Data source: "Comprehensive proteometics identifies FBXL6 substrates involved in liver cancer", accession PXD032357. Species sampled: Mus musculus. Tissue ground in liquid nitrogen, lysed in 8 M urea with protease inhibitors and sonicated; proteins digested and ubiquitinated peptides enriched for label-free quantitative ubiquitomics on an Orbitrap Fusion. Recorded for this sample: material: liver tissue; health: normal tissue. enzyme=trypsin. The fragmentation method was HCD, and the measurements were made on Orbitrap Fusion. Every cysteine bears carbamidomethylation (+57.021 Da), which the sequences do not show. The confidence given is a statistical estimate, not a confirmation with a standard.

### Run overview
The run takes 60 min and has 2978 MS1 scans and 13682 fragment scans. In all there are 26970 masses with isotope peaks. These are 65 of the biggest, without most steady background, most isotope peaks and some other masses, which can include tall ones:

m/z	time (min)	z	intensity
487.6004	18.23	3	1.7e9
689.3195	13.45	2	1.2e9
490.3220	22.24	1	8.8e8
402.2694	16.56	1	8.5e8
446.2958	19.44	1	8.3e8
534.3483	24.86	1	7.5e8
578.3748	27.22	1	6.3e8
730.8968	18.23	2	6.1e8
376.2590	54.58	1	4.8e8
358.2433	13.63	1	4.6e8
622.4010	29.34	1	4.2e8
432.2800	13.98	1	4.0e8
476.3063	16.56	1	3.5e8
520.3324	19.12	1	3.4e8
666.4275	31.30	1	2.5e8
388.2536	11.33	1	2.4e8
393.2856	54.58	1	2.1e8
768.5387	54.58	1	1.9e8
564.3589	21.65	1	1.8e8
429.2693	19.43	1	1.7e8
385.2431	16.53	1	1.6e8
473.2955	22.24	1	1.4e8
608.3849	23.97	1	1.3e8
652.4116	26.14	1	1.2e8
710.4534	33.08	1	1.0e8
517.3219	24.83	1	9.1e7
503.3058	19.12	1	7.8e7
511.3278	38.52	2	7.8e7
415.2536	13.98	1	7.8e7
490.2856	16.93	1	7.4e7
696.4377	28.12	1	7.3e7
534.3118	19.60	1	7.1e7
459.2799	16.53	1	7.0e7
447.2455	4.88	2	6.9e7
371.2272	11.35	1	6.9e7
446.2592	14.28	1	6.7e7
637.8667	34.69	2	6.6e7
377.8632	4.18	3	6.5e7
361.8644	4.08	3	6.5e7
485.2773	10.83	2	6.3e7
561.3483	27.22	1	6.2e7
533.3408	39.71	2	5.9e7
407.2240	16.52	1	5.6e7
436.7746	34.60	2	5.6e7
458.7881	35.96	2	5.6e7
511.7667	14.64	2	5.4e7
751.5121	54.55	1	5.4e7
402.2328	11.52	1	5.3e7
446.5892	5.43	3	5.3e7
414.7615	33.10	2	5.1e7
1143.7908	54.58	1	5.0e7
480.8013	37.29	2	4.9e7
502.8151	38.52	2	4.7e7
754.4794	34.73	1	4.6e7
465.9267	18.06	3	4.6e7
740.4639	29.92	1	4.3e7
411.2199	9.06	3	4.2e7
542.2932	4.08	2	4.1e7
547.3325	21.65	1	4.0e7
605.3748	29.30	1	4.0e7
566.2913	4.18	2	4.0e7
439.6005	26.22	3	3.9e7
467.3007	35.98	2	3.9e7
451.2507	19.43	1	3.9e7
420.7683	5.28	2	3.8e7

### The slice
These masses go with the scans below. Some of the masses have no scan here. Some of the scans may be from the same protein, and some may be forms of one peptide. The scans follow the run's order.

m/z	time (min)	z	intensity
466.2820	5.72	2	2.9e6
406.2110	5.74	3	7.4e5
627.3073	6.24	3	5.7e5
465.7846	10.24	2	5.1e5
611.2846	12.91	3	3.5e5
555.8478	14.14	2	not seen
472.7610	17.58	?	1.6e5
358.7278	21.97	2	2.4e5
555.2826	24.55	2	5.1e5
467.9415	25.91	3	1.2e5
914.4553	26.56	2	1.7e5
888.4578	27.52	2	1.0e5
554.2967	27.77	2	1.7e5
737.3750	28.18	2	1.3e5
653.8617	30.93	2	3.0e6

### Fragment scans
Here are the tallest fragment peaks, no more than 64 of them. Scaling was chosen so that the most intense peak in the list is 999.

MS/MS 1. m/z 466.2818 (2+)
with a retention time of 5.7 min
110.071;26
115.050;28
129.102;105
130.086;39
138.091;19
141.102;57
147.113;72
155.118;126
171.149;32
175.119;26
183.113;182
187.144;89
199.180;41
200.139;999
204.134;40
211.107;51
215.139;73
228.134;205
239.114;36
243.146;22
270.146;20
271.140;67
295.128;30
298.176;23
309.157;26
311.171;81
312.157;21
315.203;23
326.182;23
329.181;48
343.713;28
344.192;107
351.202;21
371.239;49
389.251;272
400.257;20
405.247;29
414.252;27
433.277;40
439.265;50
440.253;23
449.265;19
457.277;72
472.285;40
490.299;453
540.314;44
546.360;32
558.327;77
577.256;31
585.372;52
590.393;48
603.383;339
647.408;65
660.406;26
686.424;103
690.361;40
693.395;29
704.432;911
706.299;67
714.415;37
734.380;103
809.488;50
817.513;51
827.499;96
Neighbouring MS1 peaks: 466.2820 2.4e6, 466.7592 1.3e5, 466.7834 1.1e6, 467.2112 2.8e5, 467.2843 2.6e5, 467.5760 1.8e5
Peak labels: 200.139 = a2 | 704.432 = y5 | 490.299 = y3 | 603.383 = y4 | 389.251 = y2 | 228.134 = b2 | 344.192 = TK[GG] internal | 129.102 = y1-H2O | 686.424 = y5-H2O | 187.144 = LT-CO internal | 311.171 = b3-H2O | 558.327 = TLTK[GG] internal | 215.139 = LT internal | 457.277 = parent-H2O++ | 147.113 = y1 | 585.372 = y4-H2O | 817.513 = y6 | 211.107 = b2-NH3 | 371.239 = y2-H2O | 329.181 = b3 | 472.285 = y3-H2O | 130.086 = y1-NH3 | 343.713 = y5-H2O++ | 326.182 = TK[GG]-H2O internal | 312.157 = b3-NH3 | 400.257 = y6-H2O++
Plausible peptides:
#1 NLTLTK[GG]K (0.99)
From: Cytosolic 10-formyltetrahydrofolate dehydrogenase (Aldh1l1, Q8R0Y6)

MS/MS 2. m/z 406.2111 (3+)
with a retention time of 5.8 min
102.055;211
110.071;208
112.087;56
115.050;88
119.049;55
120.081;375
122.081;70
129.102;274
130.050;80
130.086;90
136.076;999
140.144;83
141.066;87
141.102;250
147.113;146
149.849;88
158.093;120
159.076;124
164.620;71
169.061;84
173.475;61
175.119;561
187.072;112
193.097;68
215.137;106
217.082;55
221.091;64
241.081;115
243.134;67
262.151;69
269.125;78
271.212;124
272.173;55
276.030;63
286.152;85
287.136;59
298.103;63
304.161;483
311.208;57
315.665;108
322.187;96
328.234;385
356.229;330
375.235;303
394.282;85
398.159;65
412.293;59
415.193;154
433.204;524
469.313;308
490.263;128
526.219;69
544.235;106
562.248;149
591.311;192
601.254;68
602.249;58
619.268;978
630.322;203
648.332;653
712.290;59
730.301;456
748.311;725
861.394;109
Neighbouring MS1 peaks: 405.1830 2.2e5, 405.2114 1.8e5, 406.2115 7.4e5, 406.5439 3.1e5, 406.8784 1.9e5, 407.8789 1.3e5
Peak labels: 619.268 = y5 | 748.311 = y6 | 175.119 = y1 | 433.204 = y3 | 304.161 = y2 | 730.301 = y6-H2O | 328.234 = a2 | 356.229 = b2 | 469.313 = b3 | 102.055 = imm E | 415.193 = y3-H2O | 562.248 = y4 | 159.076 = EG-CO internal | 158.093 = y1-NH3 | 187.072 = EG internal | 861.394 = y7 | 544.235 = y4-H2O | 215.137 = LE-CO internal | 286.152 = y2-H2O | 169.061 = EG-H2O internal | 601.254 = y5-H2O | 243.134 = LE internal | 287.136 = y2-NH3 | 112.087 = imm R-NH3
Plausible peptides:
#1 K[GG]LLEGEEER (0.99)
From: Prelamin-A/C (Lmna, P48678) (or a close relative)

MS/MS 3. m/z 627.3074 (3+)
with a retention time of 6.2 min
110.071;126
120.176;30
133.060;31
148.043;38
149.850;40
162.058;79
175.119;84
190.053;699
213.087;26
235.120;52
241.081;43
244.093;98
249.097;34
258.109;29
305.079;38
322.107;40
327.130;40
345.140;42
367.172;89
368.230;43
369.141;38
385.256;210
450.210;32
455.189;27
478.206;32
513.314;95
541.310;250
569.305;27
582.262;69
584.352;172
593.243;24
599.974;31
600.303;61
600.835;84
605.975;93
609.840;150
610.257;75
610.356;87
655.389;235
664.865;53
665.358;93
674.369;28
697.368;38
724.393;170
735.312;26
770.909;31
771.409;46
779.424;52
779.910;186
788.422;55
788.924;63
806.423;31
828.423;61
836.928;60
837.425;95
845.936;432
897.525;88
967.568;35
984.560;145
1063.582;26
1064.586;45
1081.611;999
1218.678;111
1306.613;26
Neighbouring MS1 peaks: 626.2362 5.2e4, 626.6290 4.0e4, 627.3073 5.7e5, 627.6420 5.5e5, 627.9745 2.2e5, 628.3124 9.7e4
Peak labels: 1081.611 = y9 | 190.053 = b1 | 845.936 = y14++ | 541.310 = y9++ | 655.389 = y6 | 385.256 = y3 | 779.910 = y13-NH3++ | 584.352 = y5 | 724.393 = y12++ | 609.840 = y10++ | 984.560 = y8 | 110.071 = imm H | 1218.678 = y10 | 244.093 = DQ internal | 837.425 = y14-NH3++ | 513.314 = y4 | 665.358 = y11-NH3++ | 605.975 = parent-CH4SO+++ | 367.172 = TQH internal | 897.525 = y7 | 175.119 = y1 | 600.835 = y10-H2O++ | 162.058 = a1 | 788.924 = y13++ iso1 | 836.928 = y14-H2O++ | 788.422 = y13++ | 664.865 = y11-H2O++ | 235.120 = HP internal | 1064.586 = y9-NH3 | 368.230 = y3-NH3 | 241.081 = b2-CH4SO | 345.140 = DQT internal | 327.130 = DQT-H2O internal | 305.079 = b2 | 369.141 = b3-CH4SO | 697.368 = PSK[GG]AAQ internal | 450.210 = QHPS internal | 569.305 = PSK[GG]AA internal
Plausible peptides:
#1 [Acetyl]-M[Oxidation]DQTQHPSK[GG]AAQPLR (0.99)
From: Solute carrier organic anion transporter family member 1B2 (Slco1b2, Q9JJL3)

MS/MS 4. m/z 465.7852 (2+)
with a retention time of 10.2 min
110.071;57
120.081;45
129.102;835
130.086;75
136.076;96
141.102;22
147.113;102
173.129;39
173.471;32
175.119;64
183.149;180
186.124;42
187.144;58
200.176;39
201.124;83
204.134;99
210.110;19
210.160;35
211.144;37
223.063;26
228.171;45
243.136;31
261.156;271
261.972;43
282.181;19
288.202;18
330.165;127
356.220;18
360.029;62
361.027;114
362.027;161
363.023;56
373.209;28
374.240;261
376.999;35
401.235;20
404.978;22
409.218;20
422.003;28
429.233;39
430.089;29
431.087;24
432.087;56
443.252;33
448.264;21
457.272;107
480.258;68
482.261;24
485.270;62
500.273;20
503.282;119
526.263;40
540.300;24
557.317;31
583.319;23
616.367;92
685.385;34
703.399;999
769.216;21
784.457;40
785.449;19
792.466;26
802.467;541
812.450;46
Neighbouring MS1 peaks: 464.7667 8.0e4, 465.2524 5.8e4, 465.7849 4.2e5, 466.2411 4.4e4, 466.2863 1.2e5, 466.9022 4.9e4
Peak labels: 703.399 = y7 | 129.102 = y1-H2O | 802.467 = y8 | 261.156 = y3 | 374.240 = y4 | 330.165 = SLE internal | 503.282 = y5 | 457.272 = parent-NH3++ | 147.113 = y1 | 204.134 = y2 | 616.367 = y6 | 201.124 = SL internal | 130.086 = y1-NH3 | 485.270 = y5-H2O | 228.171 = b2 | 186.124 = y2-H2O | 784.457 = b8 | 200.176 = a2 | 429.233 = VSLE internal | 173.129 = SL-CO internal | 211.144 = b2-NH3 | 210.160 = b2-H2O | 685.385 = y7-H2O | 443.252 = SLEL internal | 243.136 = LE internal | 540.300 = b5-NH3 | 356.220 = LEL internal
Plausible peptides:
#1 KVSLELGGK (0.99)
From: Cytosolic 10-formyltetrahydrofolate dehydrogenase (Aldh1l1, Q8R0Y6) (or a close relative)

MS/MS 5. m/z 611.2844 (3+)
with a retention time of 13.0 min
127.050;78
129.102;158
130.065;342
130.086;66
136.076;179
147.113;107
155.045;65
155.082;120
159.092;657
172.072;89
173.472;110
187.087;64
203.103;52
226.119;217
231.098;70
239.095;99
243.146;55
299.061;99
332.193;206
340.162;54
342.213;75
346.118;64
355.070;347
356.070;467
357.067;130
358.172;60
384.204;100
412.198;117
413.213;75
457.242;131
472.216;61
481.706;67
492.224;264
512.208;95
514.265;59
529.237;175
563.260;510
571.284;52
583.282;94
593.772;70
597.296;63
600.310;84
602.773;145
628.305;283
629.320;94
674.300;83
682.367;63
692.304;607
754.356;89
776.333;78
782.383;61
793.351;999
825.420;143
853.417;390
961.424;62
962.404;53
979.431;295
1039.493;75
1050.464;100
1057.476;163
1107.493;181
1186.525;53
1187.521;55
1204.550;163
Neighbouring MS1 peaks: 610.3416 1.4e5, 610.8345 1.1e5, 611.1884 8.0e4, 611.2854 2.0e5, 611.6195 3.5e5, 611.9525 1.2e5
Peak labels: 793.351 = y7 | 159.092 = imm W | 692.304 = y6 | 563.260 = y5 | 853.417 = b8 | 979.431 = y8 | 628.305 = b5 | 492.224 = y4 | 226.119 = PGA internal | 332.193 = y3 | 1107.493 = y10 | 529.237 = b4 | 1204.550 = y11 | 129.102 = y1-H2O | 602.773 = y11++ | 825.420 = a8 | 457.242 = DK[GG]V internal | 155.082 = PG internal | 412.198 = PGAW internal | 147.113 = y1 | 1050.464 = y9 | 512.208 = b4-NH3 | 172.072 = b2 | 600.310 = a5 | 342.213 = K[GG]V internal | 1039.493 = b9 | 231.098 = TE internal | 593.772 = y11-H2O++ | 481.706 = y8-NH3++ | 130.086 = y1-NH3 | 155.045 = b2-NH3 | 346.118 = CGQ internal | 961.424 = y8-H2O | 472.216 = NDK[GG] internal | 782.383 = b7 | 358.172 = DK[GG] internal | 1187.521 = y11-NH3 | 962.404 = y8-NH3 | 1186.525 = y11-H2O | 571.284 = NDK[GG]V internal | 203.103 = TE-CO internal
Plausible peptides:
#1 GNDK[GG]VPGAWTEACGQK (0.99)
From: Cytosolic 10-formyltetrahydrofolate dehydrogenase (Aldh1l1, Q8R0Y6)

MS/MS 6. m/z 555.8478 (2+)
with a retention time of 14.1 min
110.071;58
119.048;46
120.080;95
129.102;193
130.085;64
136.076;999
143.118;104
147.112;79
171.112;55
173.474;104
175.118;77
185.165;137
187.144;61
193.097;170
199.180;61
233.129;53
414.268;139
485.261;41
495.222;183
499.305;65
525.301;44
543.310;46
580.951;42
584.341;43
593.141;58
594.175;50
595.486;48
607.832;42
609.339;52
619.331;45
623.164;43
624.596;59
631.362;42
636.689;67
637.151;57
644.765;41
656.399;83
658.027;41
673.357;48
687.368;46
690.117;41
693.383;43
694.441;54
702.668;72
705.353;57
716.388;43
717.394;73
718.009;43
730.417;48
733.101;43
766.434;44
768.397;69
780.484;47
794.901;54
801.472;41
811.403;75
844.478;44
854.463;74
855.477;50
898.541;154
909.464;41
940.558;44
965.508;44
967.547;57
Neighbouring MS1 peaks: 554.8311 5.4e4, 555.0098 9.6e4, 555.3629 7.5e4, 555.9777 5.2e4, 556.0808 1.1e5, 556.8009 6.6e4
Peak labels: 129.102 = y1-H2O | 898.541 = y7 | 414.268 = y4 | 185.165 = a2 | 656.399 = y6 | 147.112 = y1 | 499.305 = y8++ | 130.085 = y1-NH3 | 543.310 = y5 | 525.301 = y5-H2O
Plausible peptides:
#1 LVK[GG]LEPGLK (0.99)
From: Hydroxyacylglutathione hydrolase, mitochondrial (Hagh, Q99KB8)

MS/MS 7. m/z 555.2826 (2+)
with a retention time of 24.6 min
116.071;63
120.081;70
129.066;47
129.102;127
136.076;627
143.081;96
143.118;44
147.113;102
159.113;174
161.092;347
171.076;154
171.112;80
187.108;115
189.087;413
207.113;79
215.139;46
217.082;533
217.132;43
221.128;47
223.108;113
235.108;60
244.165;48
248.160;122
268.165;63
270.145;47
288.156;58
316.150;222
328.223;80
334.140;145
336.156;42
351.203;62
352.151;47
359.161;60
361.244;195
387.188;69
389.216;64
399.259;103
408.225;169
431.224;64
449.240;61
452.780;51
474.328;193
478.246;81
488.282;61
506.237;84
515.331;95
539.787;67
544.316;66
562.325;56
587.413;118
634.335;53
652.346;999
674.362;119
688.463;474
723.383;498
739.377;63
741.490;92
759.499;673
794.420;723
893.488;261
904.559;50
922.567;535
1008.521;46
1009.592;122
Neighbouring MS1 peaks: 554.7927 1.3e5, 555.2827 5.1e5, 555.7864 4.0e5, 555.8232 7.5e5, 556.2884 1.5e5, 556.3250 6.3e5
Peak labels: 652.346 = y6 | 794.420 = y8 | 217.082 = b2 | 723.383 = y7 | 189.087 = a2 | 893.488 = y9 | 316.150 = b3 | 408.225 = y4 | 129.102 = y1-H2O | 147.113 = y1 | 506.237 = PFGGF internal | 120.081 = imm F | 387.188 = b4 | 351.203 = y3 | 288.156 = a3 | 1008.521 = y10
Plausible peptides:
#1 TDVAAPFGGFK (0.99)
From: Cytosolic 10-formyltetrahydrofolate dehydrogenase (Aldh1l1, Q8R0Y6)

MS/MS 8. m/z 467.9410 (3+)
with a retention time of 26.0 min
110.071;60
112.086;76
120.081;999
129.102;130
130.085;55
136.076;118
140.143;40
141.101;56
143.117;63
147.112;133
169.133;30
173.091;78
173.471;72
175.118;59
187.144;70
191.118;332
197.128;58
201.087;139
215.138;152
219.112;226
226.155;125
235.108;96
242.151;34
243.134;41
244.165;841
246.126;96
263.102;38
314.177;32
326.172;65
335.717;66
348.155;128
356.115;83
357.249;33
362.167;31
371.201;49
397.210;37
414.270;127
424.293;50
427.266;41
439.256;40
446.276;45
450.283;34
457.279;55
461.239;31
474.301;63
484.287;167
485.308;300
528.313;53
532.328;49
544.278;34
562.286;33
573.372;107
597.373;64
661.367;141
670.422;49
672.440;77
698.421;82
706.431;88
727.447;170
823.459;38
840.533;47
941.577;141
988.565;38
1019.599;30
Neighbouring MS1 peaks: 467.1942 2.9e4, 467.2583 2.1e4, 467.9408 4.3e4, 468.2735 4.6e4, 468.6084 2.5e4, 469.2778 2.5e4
Peak labels: 120.081 = imm F | 244.165 = y2 | 191.118 = a2 | 485.308 = y5 | 219.112 = b2 | 727.447 = y6 | 484.287 = LK[GG]AG internal | 215.138 = LT internal | 941.577 = y8 | 201.087 = AE internal | 147.112 = y1 | 129.102 = y1-H2O | 348.155 = b3 | 414.270 = y4 | 226.155 = y2-H2O | 173.091 = AE-CO internal | 187.144 = LT-CO internal | 197.128 = LT-H2O internal | 130.085 = y1-NH3 | 457.279 = TLK[GG] internal | 528.313 = TLK[GG]A internal | 371.201 = K[GG]AG internal | 840.533 = y7 | 427.266 = LK[GG]A internal | 243.134 = EL internal | 242.151 = AGI internal | 544.278 = b5-H2O | 562.286 = b5 | 357.249 = y3 | 461.239 = b4
Plausible peptides:
#1 FAELTLK[GG]AGIPK (0.99)
From: Cytosolic 10-formyltetrahydrofolate dehydrogenase (Aldh1l1, Q8R0Y6)

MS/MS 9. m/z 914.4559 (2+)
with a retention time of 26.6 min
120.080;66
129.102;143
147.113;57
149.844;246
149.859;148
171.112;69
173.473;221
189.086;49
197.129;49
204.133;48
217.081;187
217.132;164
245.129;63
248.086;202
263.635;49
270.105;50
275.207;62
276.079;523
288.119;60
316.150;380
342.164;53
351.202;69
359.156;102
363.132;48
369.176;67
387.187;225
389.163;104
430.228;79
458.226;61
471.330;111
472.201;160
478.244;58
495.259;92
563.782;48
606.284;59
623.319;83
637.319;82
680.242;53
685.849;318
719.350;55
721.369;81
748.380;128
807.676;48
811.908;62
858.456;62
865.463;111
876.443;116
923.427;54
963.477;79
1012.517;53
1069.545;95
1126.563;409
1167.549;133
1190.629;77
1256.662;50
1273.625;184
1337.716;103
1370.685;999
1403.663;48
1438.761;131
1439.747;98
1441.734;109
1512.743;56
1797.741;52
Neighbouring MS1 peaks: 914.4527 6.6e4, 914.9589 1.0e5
Against scan 7, this peptide measures about 718.35 Da heavier. Shared peaks include scan 7's b2, b3, b4 and y1. Shifted by that mass: that scan's y3 to 1069.545 (y9 here), y4 to 1126.563 (y10 here), y6 to 1370.685 (y12 here), y7 to 1441.734 (y13 here), y8 to 1512.743 (y14 here).
Peak labels: 1370.685 = y12 | 1126.563 = y10 | 316.150 = b3 | 685.849 = y12++ | 387.187 = b4 | 217.081 = b2 | 1273.625 = y11 | 217.132 = PF-CO internal | 129.102 = y1-H2O | 748.380 = y14-NH3++ | 865.463 = y7 | 1441.734 = y13 | 1069.545 = y9 | 495.259 = y5 | 623.319 = y6 | 637.319 = y11++ | 721.369 = y13++ | 430.228 = a5 | 171.112 = VA internal | 351.202 = y3 | 369.176 = b4-H2O | 120.080 = imm F | 245.129 = PF internal | 458.226 = b5 | 606.284 = y6-NH3 | 147.113 = y1 | 1512.743 = y14 | 1012.517 = y8 | 189.086 = a2 | 204.133 = y2 | 1403.663 = b13-NH3 | 563.782 = y10++
Plausible peptides:
#1 TDVAAPFGGFK[GG]QSGFGK (0.99)
From: Cytosolic 10-formyltetrahydrofolate dehydrogenase (Aldh1l1, Q8R0Y6)

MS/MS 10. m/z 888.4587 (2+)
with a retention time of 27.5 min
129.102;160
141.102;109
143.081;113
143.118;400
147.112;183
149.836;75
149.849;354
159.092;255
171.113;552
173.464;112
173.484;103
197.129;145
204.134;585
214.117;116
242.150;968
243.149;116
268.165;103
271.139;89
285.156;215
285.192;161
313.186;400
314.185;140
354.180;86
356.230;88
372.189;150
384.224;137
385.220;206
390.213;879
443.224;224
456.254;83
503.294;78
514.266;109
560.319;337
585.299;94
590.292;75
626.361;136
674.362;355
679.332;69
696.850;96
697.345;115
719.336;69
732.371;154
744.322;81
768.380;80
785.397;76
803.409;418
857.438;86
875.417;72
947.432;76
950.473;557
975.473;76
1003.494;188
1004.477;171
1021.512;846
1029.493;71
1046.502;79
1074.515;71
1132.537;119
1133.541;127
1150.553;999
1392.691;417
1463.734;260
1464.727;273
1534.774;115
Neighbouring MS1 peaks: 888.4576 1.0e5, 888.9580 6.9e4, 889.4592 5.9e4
Peak labels: 1150.553 = y10 | 242.150 = b3 | 390.213 = y3 | 1021.512 = y9 | 204.134 = y2 | 950.473 = y8 | 171.113 = b2 | 803.409 = y7 | 1392.691 = y11 | 143.118 = a2 | 313.186 = b4 | 674.362 = y6 | 560.319 = y5 | 1464.727 = y12 iso1 | 1463.734 = y12 | 159.092 = imm W | 443.224 = AK[GG]E internal | 285.156 = NGL internal | 385.220 = AAK[GG] internal | 1003.494 = y9-H2O | 147.112 = y1 | 1004.477 = y9-NH3 | 285.192 = a4 | 129.102 = y1-H2O | 732.371 = y12++ | 372.189 = K[GG]E internal | 314.185 = AK[GG] internal | 384.224 = b5 | 626.361 = b6 | 1133.541 = y10-H2O iso1 | 1132.537 = y10-H2O | 214.117 = AAA internal | 1534.774 = y13 | 143.081 = AA internal | 514.266 = AAK[GG]E internal | 696.850 = y11++ | 356.230 = a5 | 354.180 = K[GG]E-H2O internal | 456.254 = AAAK[GG] internal | 503.294 = y4 | 785.397 = y7-H2O | 590.292 = K[GG]EAF internal
Plausible peptides:
#1 AVAAAK[GG]EAFENGLWGK (0.99)
From: Cytosolic 10-formyltetrahydrofolate dehydrogenase (Aldh1l1, Q8R0Y6)

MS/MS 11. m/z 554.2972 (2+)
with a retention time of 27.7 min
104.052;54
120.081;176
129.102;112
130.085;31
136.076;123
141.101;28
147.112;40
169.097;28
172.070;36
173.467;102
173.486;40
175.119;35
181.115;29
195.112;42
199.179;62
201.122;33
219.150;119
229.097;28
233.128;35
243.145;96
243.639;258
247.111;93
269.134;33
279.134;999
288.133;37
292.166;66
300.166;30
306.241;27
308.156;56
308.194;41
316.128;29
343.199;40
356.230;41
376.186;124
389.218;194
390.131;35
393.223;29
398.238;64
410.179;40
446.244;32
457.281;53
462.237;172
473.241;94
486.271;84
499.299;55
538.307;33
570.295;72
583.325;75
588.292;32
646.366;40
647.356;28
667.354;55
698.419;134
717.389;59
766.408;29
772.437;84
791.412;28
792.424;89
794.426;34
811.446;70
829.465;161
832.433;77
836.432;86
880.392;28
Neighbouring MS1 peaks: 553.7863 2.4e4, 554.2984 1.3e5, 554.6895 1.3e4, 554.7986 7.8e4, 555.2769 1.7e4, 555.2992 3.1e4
Peak labels: 279.134 = y2 | 829.465 = b6 | 698.419 = b5 | 136.076 = imm Y | 811.446 = b6-H2O | 104.052 = imm M | 457.281 = b3 | 356.230 = b2 | 343.199 = TLQ internal | 410.179 = y3
Plausible peptides:
#1 K[GG]LTLQMPY (0.95)
From: Cytosolic 10-formyltetrahydrofolate dehydrogenase (Aldh1l1, Q8R0Y6)

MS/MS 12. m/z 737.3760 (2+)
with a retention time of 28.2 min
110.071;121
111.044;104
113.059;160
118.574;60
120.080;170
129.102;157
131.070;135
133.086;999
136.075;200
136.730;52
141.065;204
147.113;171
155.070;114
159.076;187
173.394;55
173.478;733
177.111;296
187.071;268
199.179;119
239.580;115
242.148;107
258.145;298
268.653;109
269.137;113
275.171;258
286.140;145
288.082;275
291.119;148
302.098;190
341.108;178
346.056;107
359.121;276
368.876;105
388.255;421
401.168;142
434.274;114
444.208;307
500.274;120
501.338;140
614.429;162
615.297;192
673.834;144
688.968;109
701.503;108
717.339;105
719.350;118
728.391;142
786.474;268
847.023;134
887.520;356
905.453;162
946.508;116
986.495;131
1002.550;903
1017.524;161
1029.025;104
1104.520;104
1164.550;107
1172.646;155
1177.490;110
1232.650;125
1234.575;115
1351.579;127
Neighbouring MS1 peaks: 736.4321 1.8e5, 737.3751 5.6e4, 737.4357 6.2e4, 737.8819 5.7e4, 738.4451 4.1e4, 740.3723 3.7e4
Peak labels: 1002.550 = y9 | 388.255 = y3 | 887.520 = y8 | 258.145 = y2-NH3 | 359.121 = b4 | 288.082 = DDG internal | 187.071 = b2 | 786.474 = y7 | 275.171 = y2 | 302.098 = b3 | 159.076 = a2 | 341.108 = b4-H2O | 147.113 = y1 | 614.429 = y5 | 129.102 = y1-H2O | 1172.646 = y11 | 286.140 = DGL internal | 401.168 = DDGL internal | 501.338 = y4
Plausible peptides:
#1 ADDGLDTGDLLLQK (0.99)
From: Cytosolic 10-formyltetrahydrofolate dehydrogenase (Aldh1l1, Q8R0Y6)

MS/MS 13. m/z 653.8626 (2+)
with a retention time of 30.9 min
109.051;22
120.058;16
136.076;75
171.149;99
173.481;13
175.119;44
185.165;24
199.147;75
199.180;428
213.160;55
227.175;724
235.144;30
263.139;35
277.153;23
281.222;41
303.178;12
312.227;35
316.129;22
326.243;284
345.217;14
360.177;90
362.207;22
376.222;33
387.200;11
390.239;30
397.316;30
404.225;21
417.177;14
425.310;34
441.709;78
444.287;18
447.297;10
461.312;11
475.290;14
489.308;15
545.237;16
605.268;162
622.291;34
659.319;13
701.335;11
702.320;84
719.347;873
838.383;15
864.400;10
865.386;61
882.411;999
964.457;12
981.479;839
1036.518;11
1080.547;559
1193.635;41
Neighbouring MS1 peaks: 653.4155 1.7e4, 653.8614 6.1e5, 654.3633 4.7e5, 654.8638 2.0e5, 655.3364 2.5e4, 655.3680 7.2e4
Peak labels: none
Plausible peptides: none found

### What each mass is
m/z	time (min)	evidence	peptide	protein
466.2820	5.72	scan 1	NLTLTK[GG]K	Aldh1l1
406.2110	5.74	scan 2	K[GG]LLEGEEER	Lmna (or a close relative)
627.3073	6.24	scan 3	[Acetyl]-M[Oxidation]DQTQHPSK[GG]AAQPLR	Slco1b2
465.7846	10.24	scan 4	KVSLELGGK	Aldh1l1 (or a close relative)
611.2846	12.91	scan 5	GNDK[GG]VPGAWTEACGQK	Aldh1l1
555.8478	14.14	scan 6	LVK[GG]LEPGLK	Hagh
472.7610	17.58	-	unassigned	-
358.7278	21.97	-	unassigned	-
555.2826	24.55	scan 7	TDVAAPFGGFK	Aldh1l1
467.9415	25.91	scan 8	FAELTLK[GG]AGIPK	Aldh1l1
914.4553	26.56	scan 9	TDVAAPFGGFK[GG]QSGFGK	Aldh1l1
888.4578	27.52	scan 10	AVAAAK[GG]EAFENGLWGK	Aldh1l1
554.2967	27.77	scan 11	K[GG]LTLQMPY	Aldh1l1
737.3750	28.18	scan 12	ADDGLDTGDLLLQK	Aldh1l1
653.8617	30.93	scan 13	unassigned	-

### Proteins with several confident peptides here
- Scans 1, 4, 5, 7, 8, 9, 10, 11 and 12: 9 peptides of Cytosolic 10-formyltetrahydrofolate dehydrogenase (Aldh1l1, Q8R0Y6). These scans cover residues 137-150, 226-241, 415-422, 464-479, 555-561, 609-620, 669-677 and 866-882 of its 902 residues. 1 of the peptides could also come from a close relative.